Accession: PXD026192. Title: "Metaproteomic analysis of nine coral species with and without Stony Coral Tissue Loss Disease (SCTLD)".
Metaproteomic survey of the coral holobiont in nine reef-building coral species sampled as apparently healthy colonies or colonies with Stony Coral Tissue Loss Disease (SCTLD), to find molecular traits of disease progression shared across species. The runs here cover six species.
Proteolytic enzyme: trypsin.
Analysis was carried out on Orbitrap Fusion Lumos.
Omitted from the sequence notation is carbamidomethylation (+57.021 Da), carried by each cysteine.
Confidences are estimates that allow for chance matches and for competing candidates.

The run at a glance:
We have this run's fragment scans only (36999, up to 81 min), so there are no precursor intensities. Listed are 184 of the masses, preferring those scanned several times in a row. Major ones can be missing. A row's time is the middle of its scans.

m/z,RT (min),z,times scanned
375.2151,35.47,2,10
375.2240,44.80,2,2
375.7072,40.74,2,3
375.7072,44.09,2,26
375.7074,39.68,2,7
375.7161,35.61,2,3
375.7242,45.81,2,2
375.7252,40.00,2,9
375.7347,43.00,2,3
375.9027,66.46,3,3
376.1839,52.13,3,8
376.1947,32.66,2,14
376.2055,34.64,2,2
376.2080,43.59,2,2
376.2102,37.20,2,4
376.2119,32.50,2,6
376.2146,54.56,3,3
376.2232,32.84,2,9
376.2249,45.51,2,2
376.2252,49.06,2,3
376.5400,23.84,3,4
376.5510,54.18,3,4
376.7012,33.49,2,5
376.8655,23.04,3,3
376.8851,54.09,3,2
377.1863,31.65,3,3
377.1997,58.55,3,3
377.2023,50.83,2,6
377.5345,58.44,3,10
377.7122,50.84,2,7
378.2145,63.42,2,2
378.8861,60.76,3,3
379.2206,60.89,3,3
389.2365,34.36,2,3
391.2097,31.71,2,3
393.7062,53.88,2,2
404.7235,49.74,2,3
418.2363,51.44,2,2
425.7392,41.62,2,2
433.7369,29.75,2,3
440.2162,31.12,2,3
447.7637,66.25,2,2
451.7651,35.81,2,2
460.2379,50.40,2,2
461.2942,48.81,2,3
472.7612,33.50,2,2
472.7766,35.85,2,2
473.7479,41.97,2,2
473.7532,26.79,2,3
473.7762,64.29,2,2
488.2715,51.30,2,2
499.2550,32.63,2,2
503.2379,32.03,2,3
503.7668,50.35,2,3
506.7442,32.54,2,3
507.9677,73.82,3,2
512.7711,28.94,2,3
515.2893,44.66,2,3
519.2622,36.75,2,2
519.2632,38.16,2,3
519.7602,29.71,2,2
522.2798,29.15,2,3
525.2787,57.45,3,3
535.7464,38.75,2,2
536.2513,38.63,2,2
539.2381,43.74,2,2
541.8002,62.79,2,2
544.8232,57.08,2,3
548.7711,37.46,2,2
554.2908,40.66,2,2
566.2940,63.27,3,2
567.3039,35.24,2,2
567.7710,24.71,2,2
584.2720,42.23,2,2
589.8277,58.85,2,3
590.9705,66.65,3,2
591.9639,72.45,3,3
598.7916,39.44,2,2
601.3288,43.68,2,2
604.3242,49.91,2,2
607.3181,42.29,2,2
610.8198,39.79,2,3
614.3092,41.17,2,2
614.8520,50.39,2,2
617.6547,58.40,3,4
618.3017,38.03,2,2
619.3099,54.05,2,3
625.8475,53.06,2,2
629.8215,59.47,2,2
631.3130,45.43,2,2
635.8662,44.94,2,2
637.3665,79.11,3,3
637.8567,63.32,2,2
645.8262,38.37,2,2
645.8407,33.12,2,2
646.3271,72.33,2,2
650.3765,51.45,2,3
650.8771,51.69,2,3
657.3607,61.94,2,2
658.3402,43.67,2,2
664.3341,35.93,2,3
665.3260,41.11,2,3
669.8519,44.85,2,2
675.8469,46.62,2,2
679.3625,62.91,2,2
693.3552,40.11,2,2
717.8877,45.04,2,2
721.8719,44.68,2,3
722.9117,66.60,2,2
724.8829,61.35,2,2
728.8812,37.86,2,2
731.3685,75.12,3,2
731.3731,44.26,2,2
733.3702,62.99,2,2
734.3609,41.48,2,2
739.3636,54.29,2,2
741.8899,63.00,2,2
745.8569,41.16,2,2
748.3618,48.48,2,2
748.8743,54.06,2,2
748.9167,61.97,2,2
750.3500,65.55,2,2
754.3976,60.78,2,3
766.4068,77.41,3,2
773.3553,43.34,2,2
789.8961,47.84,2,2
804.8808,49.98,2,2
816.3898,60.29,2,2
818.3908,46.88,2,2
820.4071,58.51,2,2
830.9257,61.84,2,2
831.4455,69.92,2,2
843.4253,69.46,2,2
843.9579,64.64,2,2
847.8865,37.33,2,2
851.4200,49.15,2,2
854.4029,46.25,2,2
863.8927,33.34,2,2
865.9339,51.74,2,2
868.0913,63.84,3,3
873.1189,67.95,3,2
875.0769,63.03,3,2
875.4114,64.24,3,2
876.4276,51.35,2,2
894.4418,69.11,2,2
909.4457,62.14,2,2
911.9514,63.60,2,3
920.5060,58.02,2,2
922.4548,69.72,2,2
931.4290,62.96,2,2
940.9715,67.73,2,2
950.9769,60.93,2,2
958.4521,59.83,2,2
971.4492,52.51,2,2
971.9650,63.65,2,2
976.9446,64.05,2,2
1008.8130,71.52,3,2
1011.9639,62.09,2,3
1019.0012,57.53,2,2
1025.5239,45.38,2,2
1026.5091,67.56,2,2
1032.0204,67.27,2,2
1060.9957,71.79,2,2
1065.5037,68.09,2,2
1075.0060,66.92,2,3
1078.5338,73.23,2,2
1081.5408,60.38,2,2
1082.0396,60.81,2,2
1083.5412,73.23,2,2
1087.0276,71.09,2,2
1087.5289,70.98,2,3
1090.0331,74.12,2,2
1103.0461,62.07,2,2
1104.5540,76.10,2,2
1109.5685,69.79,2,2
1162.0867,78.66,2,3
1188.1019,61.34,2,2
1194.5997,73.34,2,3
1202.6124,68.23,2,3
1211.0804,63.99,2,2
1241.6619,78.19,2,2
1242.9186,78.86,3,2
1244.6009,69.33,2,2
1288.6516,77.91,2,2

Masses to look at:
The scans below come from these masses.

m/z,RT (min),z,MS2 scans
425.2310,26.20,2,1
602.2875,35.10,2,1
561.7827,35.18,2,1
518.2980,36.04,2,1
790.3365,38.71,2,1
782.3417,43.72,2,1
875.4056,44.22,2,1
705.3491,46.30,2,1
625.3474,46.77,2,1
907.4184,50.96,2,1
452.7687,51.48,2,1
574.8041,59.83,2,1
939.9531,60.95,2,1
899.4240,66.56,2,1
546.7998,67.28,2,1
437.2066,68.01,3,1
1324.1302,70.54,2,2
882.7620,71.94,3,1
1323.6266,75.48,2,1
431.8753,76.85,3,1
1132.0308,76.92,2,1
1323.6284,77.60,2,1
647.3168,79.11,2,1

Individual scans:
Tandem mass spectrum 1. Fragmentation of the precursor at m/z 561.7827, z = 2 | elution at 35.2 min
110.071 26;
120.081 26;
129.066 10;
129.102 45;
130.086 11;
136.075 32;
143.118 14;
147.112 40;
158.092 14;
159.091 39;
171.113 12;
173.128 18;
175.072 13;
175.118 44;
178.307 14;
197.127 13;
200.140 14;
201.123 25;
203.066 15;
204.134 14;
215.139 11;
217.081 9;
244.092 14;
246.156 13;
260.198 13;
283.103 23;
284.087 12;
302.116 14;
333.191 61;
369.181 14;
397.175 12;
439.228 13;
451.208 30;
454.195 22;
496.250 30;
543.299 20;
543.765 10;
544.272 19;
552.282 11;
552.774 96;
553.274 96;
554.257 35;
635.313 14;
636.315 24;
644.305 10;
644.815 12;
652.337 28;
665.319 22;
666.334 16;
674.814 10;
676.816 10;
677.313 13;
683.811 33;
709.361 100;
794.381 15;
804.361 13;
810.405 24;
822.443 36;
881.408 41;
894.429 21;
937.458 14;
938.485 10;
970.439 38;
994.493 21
Peak identities: Y immonium at 136.075, a2 at 158.092, y1 at 175.118, b3-H2O at 283.103, b3-NH3 at 284.087, b4-NH3 at 397.175, y3 at 439.228, b5-NH3 at 454.195, p-H2O 2+ at 552.774, y4 at 553.274, y5-NH3 at 635.313, y5 at 652.337, y6 at 709.361, y7 at 822.443, y9 at 994.493
Leading candidate: QGDLGVNTYR
How sure: near certain
Competing matches: nothing close

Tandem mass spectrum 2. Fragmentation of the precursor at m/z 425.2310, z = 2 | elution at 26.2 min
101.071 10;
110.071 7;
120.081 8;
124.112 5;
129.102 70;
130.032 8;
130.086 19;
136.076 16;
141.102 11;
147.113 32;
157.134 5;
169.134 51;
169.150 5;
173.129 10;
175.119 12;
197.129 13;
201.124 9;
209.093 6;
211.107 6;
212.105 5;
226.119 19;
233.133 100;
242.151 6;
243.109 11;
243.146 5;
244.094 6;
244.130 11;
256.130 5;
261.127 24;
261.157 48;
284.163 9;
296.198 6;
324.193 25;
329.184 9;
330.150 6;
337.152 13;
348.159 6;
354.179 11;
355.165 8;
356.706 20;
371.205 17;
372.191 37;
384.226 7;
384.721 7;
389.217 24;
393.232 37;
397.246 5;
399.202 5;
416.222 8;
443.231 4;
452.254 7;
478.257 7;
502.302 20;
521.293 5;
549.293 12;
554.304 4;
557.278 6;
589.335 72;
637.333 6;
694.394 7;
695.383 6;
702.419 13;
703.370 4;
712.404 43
Peak identities: Q immonium at 101.071, y1-H2O at 129.102, y1-NH3 at 130.086, y1 at 147.113, internal IS-CO at 173.129, b2-CH4SO at 197.129, internal IS at 201.124, a2 at 233.133, internal IQ at 242.151, internal QN at 243.109, y2-H2O at 243.146, y2-NH3 at 244.130, b2 at 261.127, y2 at 261.157, b3-CH4SO at 284.163, internal SIQ at 329.184, b3-H2O at 330.150, b3 at 348.159, y3-H2O at 371.205, y3-NH3 at 372.191, y3 at 389.217, p-CH4SO 2+ at 393.232, b4-CH4SO at 397.246, p-H2O 2+ at 416.222, b4-H2O at 443.231, y4 at 502.302, y5 at 589.335, y6 at 702.419
Leading candidate: M[+15.9949]ISIQNK
How sure: near certain
Competing matches: nothing close

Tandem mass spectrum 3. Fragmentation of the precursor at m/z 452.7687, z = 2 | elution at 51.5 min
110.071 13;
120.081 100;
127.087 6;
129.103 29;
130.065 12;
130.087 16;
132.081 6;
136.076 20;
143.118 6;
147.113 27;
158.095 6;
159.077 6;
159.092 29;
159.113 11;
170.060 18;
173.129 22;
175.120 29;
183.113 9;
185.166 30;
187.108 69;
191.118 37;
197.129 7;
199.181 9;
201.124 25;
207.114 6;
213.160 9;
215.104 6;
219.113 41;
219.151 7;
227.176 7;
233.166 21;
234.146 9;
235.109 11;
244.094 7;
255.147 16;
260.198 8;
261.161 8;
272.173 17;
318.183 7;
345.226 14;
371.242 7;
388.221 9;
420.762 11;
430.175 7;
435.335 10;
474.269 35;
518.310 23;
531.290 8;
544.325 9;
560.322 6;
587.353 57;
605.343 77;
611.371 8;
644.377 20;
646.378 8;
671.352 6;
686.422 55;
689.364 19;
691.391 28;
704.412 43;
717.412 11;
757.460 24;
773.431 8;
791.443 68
Peak identities: F immonium at 120.081, y1-NH3 at 158.095, y1 at 175.120, a2 at 191.118, b2 at 219.113, b3 at 318.183, y3 at 345.226, y4 at 474.269, y5 at 587.353, y6 at 686.422, y7 at 757.460
Leading candidate: FAVLEVAR
How sure: near certain
Competing matches: nothing close

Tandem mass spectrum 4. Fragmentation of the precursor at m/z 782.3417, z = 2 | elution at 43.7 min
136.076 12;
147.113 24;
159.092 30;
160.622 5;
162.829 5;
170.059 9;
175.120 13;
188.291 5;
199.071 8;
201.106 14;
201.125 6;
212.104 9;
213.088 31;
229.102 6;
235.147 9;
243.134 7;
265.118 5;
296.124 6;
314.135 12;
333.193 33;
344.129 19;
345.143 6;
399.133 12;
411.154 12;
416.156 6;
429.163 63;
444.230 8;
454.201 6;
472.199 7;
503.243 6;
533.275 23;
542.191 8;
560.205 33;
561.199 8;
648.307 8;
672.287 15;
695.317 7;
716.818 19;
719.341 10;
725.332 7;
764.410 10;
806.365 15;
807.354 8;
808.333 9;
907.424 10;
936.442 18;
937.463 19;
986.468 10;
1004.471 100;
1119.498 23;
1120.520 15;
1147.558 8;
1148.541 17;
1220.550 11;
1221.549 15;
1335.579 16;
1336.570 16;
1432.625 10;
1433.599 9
Peak identities: y1 at 147.113, W immonium at 159.092, a2 at 201.106, internal PD at 213.088, b2 at 229.102, internal PDT-H2O at 296.124, internal PDT at 314.135, y2 at 333.193, b3 at 344.129, internal ASDA at 345.143, internal PDTD at 429.163, y3-H2O at 444.230, y4 at 533.275, b5-H2O at 542.191, b5 at 560.205, y5 at 648.307, y13 2+ at 716.818, y7 at 806.365, y8 at 907.424, y9-H2O at 986.468, y9 at 1004.471, y10 at 1119.498, y11 at 1220.550, y11 isotope at 1221.549, y12 at 1335.579, y13 at 1432.625
Leading candidate: MPDTDPTASDAEWK
How sure: near certain
Competing matches: nothing close

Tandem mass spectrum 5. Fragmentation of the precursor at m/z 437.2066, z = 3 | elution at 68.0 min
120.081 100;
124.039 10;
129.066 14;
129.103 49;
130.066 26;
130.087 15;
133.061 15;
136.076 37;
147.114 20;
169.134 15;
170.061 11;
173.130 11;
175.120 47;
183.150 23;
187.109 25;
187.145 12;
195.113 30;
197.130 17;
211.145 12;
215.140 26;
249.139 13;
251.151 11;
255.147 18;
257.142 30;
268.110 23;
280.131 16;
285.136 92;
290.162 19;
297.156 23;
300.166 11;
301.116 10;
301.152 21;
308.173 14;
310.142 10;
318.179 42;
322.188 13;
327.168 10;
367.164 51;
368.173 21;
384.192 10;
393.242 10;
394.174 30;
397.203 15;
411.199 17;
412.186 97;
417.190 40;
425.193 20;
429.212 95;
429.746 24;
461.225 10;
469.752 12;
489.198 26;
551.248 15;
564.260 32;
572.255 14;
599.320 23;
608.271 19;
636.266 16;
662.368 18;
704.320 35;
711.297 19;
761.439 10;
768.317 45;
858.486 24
Peak identities: F immonium at 120.081, y2 at 133.061, y3 at 280.131, b6 2+ at 300.166, internal GDQ at 301.116, b3 at 301.152, b4-H2O at 411.199, b4-NH3 at 412.186, y4 at 417.190, b4 at 429.212, internal GM[+15.9949]FH at 489.198, y5 at 564.260, b6 at 599.320, y7-CH4SO at 704.320, y6 at 711.297, y7 at 768.317
Leading candidate: KGDQLGM[+15.9949]FHFGG
How sure: near certain
Competing matches: nothing close

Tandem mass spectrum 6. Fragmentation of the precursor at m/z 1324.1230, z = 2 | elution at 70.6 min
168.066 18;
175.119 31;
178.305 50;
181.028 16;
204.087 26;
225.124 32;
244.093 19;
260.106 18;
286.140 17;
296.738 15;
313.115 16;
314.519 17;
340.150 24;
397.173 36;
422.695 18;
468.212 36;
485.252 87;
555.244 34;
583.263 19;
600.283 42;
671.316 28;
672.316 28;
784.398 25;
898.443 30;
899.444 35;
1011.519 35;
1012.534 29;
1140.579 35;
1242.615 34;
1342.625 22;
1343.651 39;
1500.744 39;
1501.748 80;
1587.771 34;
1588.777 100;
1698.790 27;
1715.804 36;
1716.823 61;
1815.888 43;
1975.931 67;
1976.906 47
Peak identities: y1 at 175.119, b2-H2O at 225.124, internal DGA at 244.093, internal VC at 260.106, internal LDG at 286.140, b3-H2O at 340.150, b4-H2O at 397.173, b5-H2O at 468.212, y3 at 485.252, b6-H2O at 555.244, y4-NH3 at 583.263, y4 at 600.283, y5 at 671.316, b7 at 672.316, y6 at 784.398, y7 at 898.443, y16-H2O 2+ at 899.444, y8 at 1011.519, y9 at 1140.579, y13 at 1500.744, y14 at 1587.771, y15-H2O at 1698.790, y15 at 1716.823, y16 at 1815.888, y17 at 1975.931, b19 at 1976.906
Leading candidate: ELDGASVCVQ[+0.9840]SGTTTELNLADYFR
How sure: likely
Competing matches: nothing close

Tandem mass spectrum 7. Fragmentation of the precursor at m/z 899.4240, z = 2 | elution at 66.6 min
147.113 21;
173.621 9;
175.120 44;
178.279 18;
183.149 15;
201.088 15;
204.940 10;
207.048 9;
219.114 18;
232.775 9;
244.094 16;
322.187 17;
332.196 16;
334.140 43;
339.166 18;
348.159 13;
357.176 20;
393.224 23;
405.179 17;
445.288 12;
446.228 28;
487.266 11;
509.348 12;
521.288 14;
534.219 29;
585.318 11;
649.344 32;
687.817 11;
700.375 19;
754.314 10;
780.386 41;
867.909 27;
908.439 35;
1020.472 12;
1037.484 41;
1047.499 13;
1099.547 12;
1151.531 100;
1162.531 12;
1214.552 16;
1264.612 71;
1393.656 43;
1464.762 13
Peak identities: y1 at 175.120, internal AE at 201.088, internal FA at 219.114, internal NE at 244.094, y2 at 322.187, b3 at 334.140, internal ELN-H2O at 339.166, internal FAE at 348.159, internal ELN at 357.176, y3 at 393.224, b4 at 405.179, y4 at 521.288, b5 at 534.219, y5 at 649.344, y6 at 780.386, y7 at 908.439, y8 at 1037.484, y9 at 1151.531, y10 at 1264.612, y11 at 1393.656
Leading candidate: ADFAELNEQMQQAFR
How sure: near certain
Competing matches: nothing close

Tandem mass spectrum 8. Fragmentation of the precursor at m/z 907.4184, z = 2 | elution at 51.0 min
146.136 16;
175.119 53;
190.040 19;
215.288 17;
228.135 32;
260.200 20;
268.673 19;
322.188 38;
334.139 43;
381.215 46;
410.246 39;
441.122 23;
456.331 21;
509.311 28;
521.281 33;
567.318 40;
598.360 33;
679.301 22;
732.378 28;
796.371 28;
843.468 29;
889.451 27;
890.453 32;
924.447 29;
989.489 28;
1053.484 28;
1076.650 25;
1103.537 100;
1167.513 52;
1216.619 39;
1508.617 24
Compared with scan 7, this peptide measures about 15.99 Da heavier. The peaks in common include that scan's b3, y1, y2 and y4. Moved by the same mass: that scan's y6 to 796.371, y7 to 924.447, y8 to 1053.484, y9 to 1167.513.
Peak identities: y1 at 175.119, y2 at 322.188, b3 at 334.139, y4 at 521.281, y6-CH4SO at 732.378, y6 at 796.371, y7 at 924.447, y8 at 1053.484, y9 at 1167.513
Leading candidate: ADFAELNEQM[+15.9949]QQAFR
How sure: near certain
Competing matches: nothing close

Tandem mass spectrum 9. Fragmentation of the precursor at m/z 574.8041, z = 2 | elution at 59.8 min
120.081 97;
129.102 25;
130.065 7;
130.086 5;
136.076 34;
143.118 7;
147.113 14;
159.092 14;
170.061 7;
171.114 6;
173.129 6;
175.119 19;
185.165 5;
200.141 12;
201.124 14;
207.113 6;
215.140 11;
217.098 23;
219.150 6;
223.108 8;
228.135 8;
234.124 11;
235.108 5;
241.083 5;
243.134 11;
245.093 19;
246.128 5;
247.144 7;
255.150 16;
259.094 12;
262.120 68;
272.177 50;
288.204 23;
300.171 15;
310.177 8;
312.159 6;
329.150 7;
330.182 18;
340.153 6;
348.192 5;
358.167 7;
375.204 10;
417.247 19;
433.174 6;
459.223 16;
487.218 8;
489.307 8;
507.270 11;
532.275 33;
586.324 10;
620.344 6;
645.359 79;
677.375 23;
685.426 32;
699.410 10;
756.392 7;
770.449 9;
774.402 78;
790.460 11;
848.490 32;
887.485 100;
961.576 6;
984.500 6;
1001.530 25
Peak identities: F immonium at 120.081, y1 at 175.119, internal NL-CO at 200.141, internal LE-CO at 215.140, internal NL at 228.135, a2 at 234.124, internal LE at 243.134, b2-NH3 at 245.093, b2 at 262.120, y2 at 288.204, b3 at 375.204, y3 at 417.247, b4-NH3 at 487.218, y4 at 532.275, y5 at 645.359, y6-H2O at 756.392, y6 at 774.402, y7 at 887.485, y8-NH3 at 984.500, y8 at 1001.530
Leading candidate: FNLEIDEIR
How sure: near certain
Competing matches: nothing close

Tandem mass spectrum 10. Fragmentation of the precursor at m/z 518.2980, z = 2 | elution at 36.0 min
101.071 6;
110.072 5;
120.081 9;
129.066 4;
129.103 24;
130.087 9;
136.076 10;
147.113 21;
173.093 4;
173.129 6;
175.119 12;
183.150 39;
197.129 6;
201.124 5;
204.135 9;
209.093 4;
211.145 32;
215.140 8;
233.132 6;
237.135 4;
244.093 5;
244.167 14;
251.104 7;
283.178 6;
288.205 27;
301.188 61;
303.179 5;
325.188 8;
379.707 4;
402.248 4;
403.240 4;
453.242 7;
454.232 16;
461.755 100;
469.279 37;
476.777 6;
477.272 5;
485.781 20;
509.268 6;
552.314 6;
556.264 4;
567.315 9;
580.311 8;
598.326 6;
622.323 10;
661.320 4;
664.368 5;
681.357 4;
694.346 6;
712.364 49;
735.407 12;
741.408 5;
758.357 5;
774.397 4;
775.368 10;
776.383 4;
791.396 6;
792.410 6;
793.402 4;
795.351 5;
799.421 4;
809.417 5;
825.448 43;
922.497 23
Peak identities: y1-H2O at 129.103, y1-NH3 at 130.087, y1 at 147.113, a2 at 183.150, y2 at 204.135, b2 at 211.145, internal NE at 244.093, y3-H2O at 283.178, y3 at 301.188, internal PIN at 325.188, y9-NH3 2+ at 453.242, internal PINE at 454.232, y9 2+ at 461.755, y5 at 469.279, b5 at 567.315, y6-H2O at 580.311, y6 at 598.326, internal PINEPA at 622.323, b6 at 664.368, y7 at 712.364, b7 at 735.407, y8 at 825.448, y9 at 922.497
Leading candidate: LPINEPAPGK
How sure: near certain
Competing matches: nothing close

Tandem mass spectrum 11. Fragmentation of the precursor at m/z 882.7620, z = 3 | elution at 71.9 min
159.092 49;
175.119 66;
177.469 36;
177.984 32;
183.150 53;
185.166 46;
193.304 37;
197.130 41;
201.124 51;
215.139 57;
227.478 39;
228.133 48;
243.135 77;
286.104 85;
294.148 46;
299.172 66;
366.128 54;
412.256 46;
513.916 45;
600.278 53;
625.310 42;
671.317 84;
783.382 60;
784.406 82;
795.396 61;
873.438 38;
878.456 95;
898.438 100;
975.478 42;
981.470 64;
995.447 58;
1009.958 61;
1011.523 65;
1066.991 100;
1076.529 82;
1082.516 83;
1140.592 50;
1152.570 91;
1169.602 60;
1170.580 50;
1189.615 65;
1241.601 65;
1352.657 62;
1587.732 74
Peak identities: y1 at 175.119, a2 at 215.139, b2 at 243.135, internal NLA at 299.172, internal LNLA at 412.256, y4 at 600.278, y5 at 671.317, y6 at 784.406, y7 at 898.438, y8 at 1011.523, y10 at 1241.601
Leading candidate: ELDGASVCVQSGTTTELNLADYFR
How sure: very likely
Competing matches: nothing close

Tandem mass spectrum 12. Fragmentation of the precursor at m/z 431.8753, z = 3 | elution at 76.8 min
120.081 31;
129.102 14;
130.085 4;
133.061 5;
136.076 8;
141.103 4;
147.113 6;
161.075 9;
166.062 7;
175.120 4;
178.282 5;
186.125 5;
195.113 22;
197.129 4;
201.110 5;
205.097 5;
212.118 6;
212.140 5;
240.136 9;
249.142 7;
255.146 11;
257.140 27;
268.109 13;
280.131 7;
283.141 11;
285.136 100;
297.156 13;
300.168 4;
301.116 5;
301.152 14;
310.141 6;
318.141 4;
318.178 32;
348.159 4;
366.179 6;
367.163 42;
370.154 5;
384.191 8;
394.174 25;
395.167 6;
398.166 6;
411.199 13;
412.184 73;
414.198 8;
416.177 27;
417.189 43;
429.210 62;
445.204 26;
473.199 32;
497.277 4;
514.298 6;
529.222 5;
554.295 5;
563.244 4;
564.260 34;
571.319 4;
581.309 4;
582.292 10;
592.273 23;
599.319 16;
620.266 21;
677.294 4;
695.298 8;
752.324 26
Against scan 5, this peptide measures about 15.99 Da lighter. The peaks in common include scan 5's b3, b4, b6, y2, y3, y4 and y5. Moved by the same mass: scan 5's y6 to 695.298, y7 to 752.324.
Peak identities: F immonium at 120.081, y2 at 133.061, b2 at 186.125, y3 at 280.131, b3-H2O at 283.141, internal GDQ at 301.116, b3 at 301.152, b4-H2O at 411.199, b4-NH3 at 412.184, internal GDQL at 414.198, internal MFH at 416.177, y4 at 417.189, b4 at 429.210, internal GMFH at 473.199, internal MFHF at 563.244, y5 at 564.260, a6 at 571.319, b6-H2O at 581.309, b6-NH3 at 582.292, b6 at 599.319, y6 at 695.298, y7 at 752.324
Leading candidate: KGDQLGMFHFGG
How sure: near certain
Competing matches: nothing close

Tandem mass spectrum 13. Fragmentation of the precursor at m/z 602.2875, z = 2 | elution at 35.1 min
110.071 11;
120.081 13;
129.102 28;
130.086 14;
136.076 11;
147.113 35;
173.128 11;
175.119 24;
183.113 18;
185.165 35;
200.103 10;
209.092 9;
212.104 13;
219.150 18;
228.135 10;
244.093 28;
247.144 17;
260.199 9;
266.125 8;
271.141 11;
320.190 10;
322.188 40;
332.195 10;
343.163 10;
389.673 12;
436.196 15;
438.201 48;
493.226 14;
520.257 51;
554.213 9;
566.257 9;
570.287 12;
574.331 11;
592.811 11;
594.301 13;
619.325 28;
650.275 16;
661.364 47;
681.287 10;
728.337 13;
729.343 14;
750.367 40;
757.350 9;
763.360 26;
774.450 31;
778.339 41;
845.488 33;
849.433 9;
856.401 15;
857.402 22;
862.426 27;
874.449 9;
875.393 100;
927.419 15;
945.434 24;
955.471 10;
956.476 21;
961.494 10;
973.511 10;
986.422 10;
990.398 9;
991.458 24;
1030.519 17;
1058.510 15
Peak identities: F immonium at 120.081, a2 at 173.128, y1 at 175.119, b2-H2O at 183.113, y2 at 322.188, y6 2+ at 389.673, y7 2+ at 438.201, y8-H2O 2+ at 493.226, internal PPDED at 554.213, y4 at 566.257, y5 at 681.287, y6 at 778.339, y7 at 875.393, y8-NH3 at 986.422
Leading candidate: VTQPPDEDFR
How sure: near certain
Competing matches: nothing close

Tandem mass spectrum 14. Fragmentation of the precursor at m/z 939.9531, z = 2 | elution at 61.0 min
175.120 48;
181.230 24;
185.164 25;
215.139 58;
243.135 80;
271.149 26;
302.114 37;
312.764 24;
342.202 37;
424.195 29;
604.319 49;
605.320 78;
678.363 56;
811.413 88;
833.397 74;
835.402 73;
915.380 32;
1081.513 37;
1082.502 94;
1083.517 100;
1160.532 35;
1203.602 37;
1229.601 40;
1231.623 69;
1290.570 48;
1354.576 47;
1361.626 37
Peak identities: nothing assigned
Leading candidate: no confident match

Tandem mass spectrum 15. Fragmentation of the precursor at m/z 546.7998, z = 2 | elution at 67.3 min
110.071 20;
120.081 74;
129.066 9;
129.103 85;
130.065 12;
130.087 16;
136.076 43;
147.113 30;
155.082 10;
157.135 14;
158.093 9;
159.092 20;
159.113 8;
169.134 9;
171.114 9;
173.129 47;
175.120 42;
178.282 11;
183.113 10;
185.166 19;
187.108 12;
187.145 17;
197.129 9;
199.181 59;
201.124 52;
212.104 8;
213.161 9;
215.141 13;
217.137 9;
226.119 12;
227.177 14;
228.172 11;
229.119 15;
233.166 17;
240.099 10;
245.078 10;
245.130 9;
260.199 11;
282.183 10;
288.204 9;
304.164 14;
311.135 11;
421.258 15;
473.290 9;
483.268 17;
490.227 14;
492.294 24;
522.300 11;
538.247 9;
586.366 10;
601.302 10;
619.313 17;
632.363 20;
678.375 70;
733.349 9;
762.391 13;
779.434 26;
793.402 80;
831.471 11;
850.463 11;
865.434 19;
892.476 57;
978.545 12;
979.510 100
Peak identities: F immonium at 120.081, y1-NH3 at 158.093, W immonium at 159.092, internal SV-CO at 159.113, a2 at 173.129, y1 at 175.120, b2-H2O at 183.113, internal SV at 187.108, b2 at 201.124, b3-H2O at 282.183, y3 at 421.258, y4 at 492.294, b5 at 601.302, y5 at 678.375, y6 at 793.402, y7 at 892.476, y8 at 979.510
Leading candidate: ISVDWAFVR
How sure: near certain
Competing matches: nothing close

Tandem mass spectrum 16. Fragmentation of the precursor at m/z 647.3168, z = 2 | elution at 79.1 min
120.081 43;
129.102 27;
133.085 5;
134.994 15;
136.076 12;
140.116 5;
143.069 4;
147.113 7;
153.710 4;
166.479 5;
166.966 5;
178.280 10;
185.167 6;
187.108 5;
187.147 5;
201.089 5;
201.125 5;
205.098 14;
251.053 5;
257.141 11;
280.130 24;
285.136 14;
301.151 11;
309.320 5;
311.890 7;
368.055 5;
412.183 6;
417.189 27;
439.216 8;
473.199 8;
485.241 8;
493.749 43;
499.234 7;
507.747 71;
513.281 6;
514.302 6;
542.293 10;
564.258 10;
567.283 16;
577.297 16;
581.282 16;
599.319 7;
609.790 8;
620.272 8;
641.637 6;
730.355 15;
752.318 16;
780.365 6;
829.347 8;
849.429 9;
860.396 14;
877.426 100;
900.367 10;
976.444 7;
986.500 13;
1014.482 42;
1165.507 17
The same neutral mass as scan 12, in a different charge state, but 2 min later. The peaks in common include that scan's b3, b6, y3, y4, y5 and y7.
Peak identities: F immonium at 120.081, internal FG at 205.098, internal FH-CO at 257.141, y3 at 280.130, internal FH at 285.136, b3 at 301.151, b4-NH3 at 412.183, y4 at 417.189, b8 2+ at 439.216, internal GMFH at 473.199, b9-NH3 2+ at 499.234, b9 2+ at 507.747, a5 at 514.302, b5 at 542.293, y5 at 564.258, b10 2+ at 581.282, b6 at 599.319, b11 2+ at 609.790, b7 at 730.355, y7 at 752.318, a8 at 849.429, b8-NH3 at 860.396, b8 at 877.426, y9-NH3 at 976.444, b9 at 1014.482, y11 at 1165.507
Leading candidate: KGDQLGMFHFGG
How sure: very likely
Competing matches: nothing close

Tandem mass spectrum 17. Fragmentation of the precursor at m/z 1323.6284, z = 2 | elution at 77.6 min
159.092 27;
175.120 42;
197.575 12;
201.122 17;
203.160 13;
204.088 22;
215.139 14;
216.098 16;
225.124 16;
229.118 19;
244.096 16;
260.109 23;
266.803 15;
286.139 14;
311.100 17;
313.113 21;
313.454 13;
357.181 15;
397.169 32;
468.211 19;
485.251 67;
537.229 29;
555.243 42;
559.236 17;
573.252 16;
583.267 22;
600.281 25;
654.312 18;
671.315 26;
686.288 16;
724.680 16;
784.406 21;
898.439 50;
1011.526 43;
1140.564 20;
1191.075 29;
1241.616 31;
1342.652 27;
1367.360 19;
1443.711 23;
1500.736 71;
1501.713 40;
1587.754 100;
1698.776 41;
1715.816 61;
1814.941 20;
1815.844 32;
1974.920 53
The same neutral mass as scan 11, at another charge, but 6 min later. Shared peaks include scan 11's y1, y4, y5, y6, y7, y8 and y10.
Peak identities: y1 at 175.120, internal LD-CO at 201.122, a2 at 215.139, internal QS at 216.098, b2-H2O at 225.124, internal LD at 229.118, internal VC at 260.109, internal LDG at 286.139, b4-H2O at 397.169, b5-H2O at 468.211, y3 at 485.251, b6-H2O at 555.243, b6 at 573.252, y4 at 600.281, b7-H2O at 654.312, y5 at 671.315, y6 at 784.406, y7 at 898.439, y8 at 1011.526, y9 at 1140.564, y10 at 1241.616, y11 at 1342.652, y12 at 1443.711, y13 at 1500.736, y14 at 1587.754, y15-NH3 at 1698.776, y15 at 1715.816, y17 at 1974.920
Leading candidate: ELDGASVCVQSGTTTELNLADYFR
How sure: near certain
Competing matches: nothing close

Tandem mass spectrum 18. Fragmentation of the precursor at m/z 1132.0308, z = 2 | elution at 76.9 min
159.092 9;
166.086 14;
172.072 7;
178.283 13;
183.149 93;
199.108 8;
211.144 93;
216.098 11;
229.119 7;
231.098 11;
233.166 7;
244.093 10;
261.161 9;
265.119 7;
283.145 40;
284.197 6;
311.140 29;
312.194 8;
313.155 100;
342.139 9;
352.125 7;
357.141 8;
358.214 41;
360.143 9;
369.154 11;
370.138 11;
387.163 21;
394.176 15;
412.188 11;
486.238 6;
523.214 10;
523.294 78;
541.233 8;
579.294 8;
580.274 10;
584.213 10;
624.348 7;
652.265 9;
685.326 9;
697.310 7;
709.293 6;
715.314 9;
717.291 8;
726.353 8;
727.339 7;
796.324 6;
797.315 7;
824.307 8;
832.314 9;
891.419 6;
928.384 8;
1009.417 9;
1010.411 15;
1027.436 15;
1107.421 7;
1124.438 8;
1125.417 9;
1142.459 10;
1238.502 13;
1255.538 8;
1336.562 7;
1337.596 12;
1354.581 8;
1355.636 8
Peak identities: W immonium at 159.092, y1 at 166.086, internal GN at 172.072, internal PI-CO at 183.149, internal TP at 199.108, internal PI at 211.144, internal NT at 216.098, internal DL at 229.119, internal TE at 231.098, internal IF-CO at 233.166, internal IF at 261.161, internal YT at 265.119, a2 at 283.145, b2 at 311.140, internal TPI at 312.194, y2 at 313.155, internal PIF at 358.214, internal TEE at 360.143, internal GNNT at 387.163, b3-H2O at 394.176, b3 at 412.188, b4-H2O at 523.214, y4 at 523.294, b4 at 541.233, y5 at 624.348, b5-H2O at 652.265, b6-H2O at 709.293, b7-NH3 at 824.307, y8-H2O at 891.419, b8-H2O at 1009.417, b8 at 1027.436, b9-H2O at 1124.438, b9-NH3 at 1125.417, b9 at 1142.459, b10-NH3 at 1238.502, b10 at 1255.538, b11-H2O at 1336.562, b11 at 1354.581
Leading candidate: FYTEEGNWDLVGNNTPIFF
How sure: near certain
Competing matches: nothing close

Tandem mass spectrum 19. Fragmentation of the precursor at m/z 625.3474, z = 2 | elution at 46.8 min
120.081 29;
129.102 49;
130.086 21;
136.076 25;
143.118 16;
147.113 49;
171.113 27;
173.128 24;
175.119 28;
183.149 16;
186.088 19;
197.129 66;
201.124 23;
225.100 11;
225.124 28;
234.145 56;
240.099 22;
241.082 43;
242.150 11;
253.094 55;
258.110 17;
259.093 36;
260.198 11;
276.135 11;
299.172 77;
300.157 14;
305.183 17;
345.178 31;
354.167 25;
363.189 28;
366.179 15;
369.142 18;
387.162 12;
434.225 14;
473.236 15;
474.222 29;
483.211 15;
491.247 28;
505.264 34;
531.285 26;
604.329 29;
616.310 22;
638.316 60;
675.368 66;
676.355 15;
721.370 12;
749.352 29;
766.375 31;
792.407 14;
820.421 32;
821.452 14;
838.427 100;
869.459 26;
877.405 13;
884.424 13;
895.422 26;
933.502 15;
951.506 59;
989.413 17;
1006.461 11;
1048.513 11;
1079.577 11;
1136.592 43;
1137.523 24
Peak identities: y1-H2O at 129.102, y1-NH3 at 130.086, Y immonium at 136.076, a2 at 143.118, y1 at 147.113, b2 at 171.113, internal GQ at 186.088, y2 at 234.145, internal QL at 242.150, b3 at 299.172, internal VAE at 300.157, y3 at 305.183, y4 at 434.225, y5 at 505.264, y10-H2O 2+ at 531.285, y6 at 604.329, y7 at 675.368, y8-H2O at 820.421, y8 at 838.427, y9-H2O at 933.502, y9 at 951.506, y10 at 1079.577, y11 at 1136.592
Leading candidate: IGQLYAVAEASK
How sure: near certain
Competing matches: nothing close

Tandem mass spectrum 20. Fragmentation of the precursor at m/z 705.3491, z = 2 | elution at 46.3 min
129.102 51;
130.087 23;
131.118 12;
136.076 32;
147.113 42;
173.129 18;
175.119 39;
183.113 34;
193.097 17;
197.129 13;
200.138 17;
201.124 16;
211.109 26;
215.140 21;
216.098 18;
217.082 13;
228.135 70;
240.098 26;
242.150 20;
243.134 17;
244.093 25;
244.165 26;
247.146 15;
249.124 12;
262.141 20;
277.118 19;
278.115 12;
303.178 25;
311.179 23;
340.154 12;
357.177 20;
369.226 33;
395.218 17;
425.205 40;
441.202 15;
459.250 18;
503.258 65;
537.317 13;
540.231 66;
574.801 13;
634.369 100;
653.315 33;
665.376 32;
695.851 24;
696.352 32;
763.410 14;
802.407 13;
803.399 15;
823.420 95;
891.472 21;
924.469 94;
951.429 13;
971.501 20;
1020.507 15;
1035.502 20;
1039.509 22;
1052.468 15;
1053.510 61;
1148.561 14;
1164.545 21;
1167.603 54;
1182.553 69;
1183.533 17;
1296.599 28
Peak identities: y1-H2O at 129.102, y1-NH3 at 130.087, Y immonium at 136.076, y1 at 147.113, a2 at 200.138, b2-NH3 at 211.109, internal NE-CO at 216.098, b2 at 228.135, internal NE at 244.093, y2 at 262.141, b3-NH3 at 340.154, b3 at 357.177, y3 at 425.205, y4 at 540.231, y5 at 653.315, y7 at 823.420, y8 at 924.469, y9-H2O at 1035.502, y9 at 1053.510, y10-H2O at 1164.545, y10 at 1182.553, y11 at 1296.599
Leading candidate: LNEETGLIDYDK
How sure: near certain
Competing matches: nothing close

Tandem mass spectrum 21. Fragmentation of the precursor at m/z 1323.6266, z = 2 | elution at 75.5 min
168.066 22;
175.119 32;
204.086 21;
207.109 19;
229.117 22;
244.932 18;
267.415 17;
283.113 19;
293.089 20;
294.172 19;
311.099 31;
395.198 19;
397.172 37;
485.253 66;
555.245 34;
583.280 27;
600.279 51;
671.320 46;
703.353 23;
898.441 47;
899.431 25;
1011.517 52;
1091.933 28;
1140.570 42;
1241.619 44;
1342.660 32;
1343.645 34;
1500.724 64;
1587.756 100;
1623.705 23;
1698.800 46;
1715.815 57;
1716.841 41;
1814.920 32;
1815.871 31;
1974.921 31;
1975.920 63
Same precursor as scan 17, but 2 min earlier. Recurring here: scan 17's y8, y9, y10, y11, y13, y14, y15 and y17.
Peak identities: y1 at 175.119, internal LD at 229.117, b4-H2O at 397.172, y3 at 485.253, b6-H2O at 555.245, y4 at 600.279, y5 at 671.320, y7 at 898.441, y16-NH3 2+ at 899.431, y8 at 1011.517, y9 at 1140.570, y10 at 1241.619, y11 at 1342.660, y13 at 1500.724, y14 at 1587.756, y15-NH3 at 1698.800, y15 at 1715.815, y16 at 1814.920, y17 at 1974.921, b19 at 1975.920
Leading candidate: ELDGASVCVQSGTTTELNLADYFR
How sure: near certain
Competing matches: nothing close

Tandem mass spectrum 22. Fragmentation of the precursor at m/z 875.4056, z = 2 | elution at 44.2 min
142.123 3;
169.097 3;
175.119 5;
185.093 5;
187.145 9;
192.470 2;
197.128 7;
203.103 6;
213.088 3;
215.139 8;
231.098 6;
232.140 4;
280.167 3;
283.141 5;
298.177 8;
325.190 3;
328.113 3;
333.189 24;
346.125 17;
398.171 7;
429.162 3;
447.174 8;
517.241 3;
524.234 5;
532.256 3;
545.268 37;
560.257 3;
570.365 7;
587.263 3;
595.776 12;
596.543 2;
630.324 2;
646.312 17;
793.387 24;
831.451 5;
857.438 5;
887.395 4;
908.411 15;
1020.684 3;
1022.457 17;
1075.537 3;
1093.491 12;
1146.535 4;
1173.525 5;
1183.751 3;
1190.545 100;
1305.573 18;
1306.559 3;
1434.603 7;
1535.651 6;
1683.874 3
Peak identities: internal PA at 169.097, y1 at 175.119, internal DP-CO at 185.093, a2 at 187.145, b2-H2O at 197.128, internal TT at 203.103, internal DP at 213.088, b2 at 215.139, internal TE at 231.098, y2 at 232.140, internal PAN at 283.141, b3-H2O at 298.177, internal TED-H2O at 328.113, y3 at 333.189, internal TED at 346.125, internal DPAN at 398.171, internal TTED at 447.174, y5 at 545.268, b5 at 560.257, y11-NH3 2+ at 587.263, y11 2+ at 595.776, y6 at 646.312, y7 at 793.387, y8 at 908.411, y9 at 1022.457, y10 at 1093.491, y11-NH3 at 1173.525, y11 at 1190.545, y12 at 1305.573, y13 at 1434.603, y14 at 1535.651
Leading candidate: ITTEDPANN[+0.9840]FTPDTGR
How sure: near certain
Competing matches: nothing close

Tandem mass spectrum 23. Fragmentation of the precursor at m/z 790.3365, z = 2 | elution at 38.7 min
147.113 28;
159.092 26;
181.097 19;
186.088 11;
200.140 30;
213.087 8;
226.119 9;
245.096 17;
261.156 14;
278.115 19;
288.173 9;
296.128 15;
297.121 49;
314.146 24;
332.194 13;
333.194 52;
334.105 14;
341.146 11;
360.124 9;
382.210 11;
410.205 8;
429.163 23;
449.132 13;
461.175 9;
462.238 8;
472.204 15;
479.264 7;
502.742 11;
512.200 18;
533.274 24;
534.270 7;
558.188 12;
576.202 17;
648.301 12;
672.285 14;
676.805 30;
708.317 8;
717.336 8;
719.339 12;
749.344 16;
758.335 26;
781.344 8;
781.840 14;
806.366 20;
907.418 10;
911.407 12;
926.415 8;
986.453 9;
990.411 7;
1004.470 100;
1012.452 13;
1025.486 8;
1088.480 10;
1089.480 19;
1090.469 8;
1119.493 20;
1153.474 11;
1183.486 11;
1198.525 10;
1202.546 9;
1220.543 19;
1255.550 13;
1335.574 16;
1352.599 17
Relative to scan 4, the neutral mass is about 15.99 Da heavier. Shared peaks include scan 4's y4, y5, y7, y8, y9, y10, y11 and y12. Moved by the same mass: scan 4's b2 to 245.096, b3 to 360.124, b5 to 576.202.
Peak identities: y1 at 147.113, W immonium at 159.092, b2-CH4SO at 181.097, internal PD at 213.087, b2 at 245.096, y2 at 333.194, b3 at 360.124, internal PDTD at 429.163, b4 at 461.175, y3 at 462.238, internal PTASD at 472.204, y9 2+ at 502.742, b5-CH4SO at 512.200, y4 at 533.274, b5-H2O at 558.188, b5 at 576.202, y5 at 648.301, p-CH4SO 2+ at 758.335, b8-CH4SO at 781.344, y7 at 806.366, y8 at 907.418, y9-H2O at 986.453, y9 at 1004.470, y10 at 1119.493, b12-CH4SO at 1183.486, y11-H2O at 1202.546, y11 at 1220.543, y12 at 1335.574
Leading candidate: M[+15.9949]PDTDPTASDAEWK
How sure: near certain
Competing matches: nothing close

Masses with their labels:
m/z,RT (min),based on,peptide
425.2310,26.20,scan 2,M[+15.9949]ISIQNK
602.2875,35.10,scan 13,VTQPPDEDFR
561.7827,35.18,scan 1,QGDLGVNTYR
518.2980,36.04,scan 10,LPINEPAPGK
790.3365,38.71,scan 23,M[+15.9949]PDTDPTASDAEWK
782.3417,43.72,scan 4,MPDTDPTASDAEWK
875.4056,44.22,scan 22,ITTEDPANN[+0.9840]FTPDTGR
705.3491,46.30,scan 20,LNEETGLIDYDK
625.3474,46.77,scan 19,IGQLYAVAEASK
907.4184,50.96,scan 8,ADFAELNEQM[+15.9949]QQAFR
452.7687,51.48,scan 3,FAVLEVAR
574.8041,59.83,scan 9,FNLEIDEIR
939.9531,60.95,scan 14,not assigned
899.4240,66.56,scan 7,ADFAELNEQMQQAFR
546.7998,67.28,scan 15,ISVDWAFVR
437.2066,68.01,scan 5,KGDQLGM[+15.9949]FHFGG
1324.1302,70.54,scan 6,ELDGASVCVQ[+0.9840]SGTTTELNLADYFR (uncertain)
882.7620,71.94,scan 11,ELDGASVCVQSGTTTELNLADYFR
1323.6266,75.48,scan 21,ELDGASVCVQSGTTTELNLADYFR
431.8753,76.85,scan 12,KGDQLGMFHFGG
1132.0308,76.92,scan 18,FYTEEGNWDLVGNNTPIFF
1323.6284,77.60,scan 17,ELDGASVCVQSGTTTELNLADYFR
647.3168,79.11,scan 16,KGDQLGMFHFGG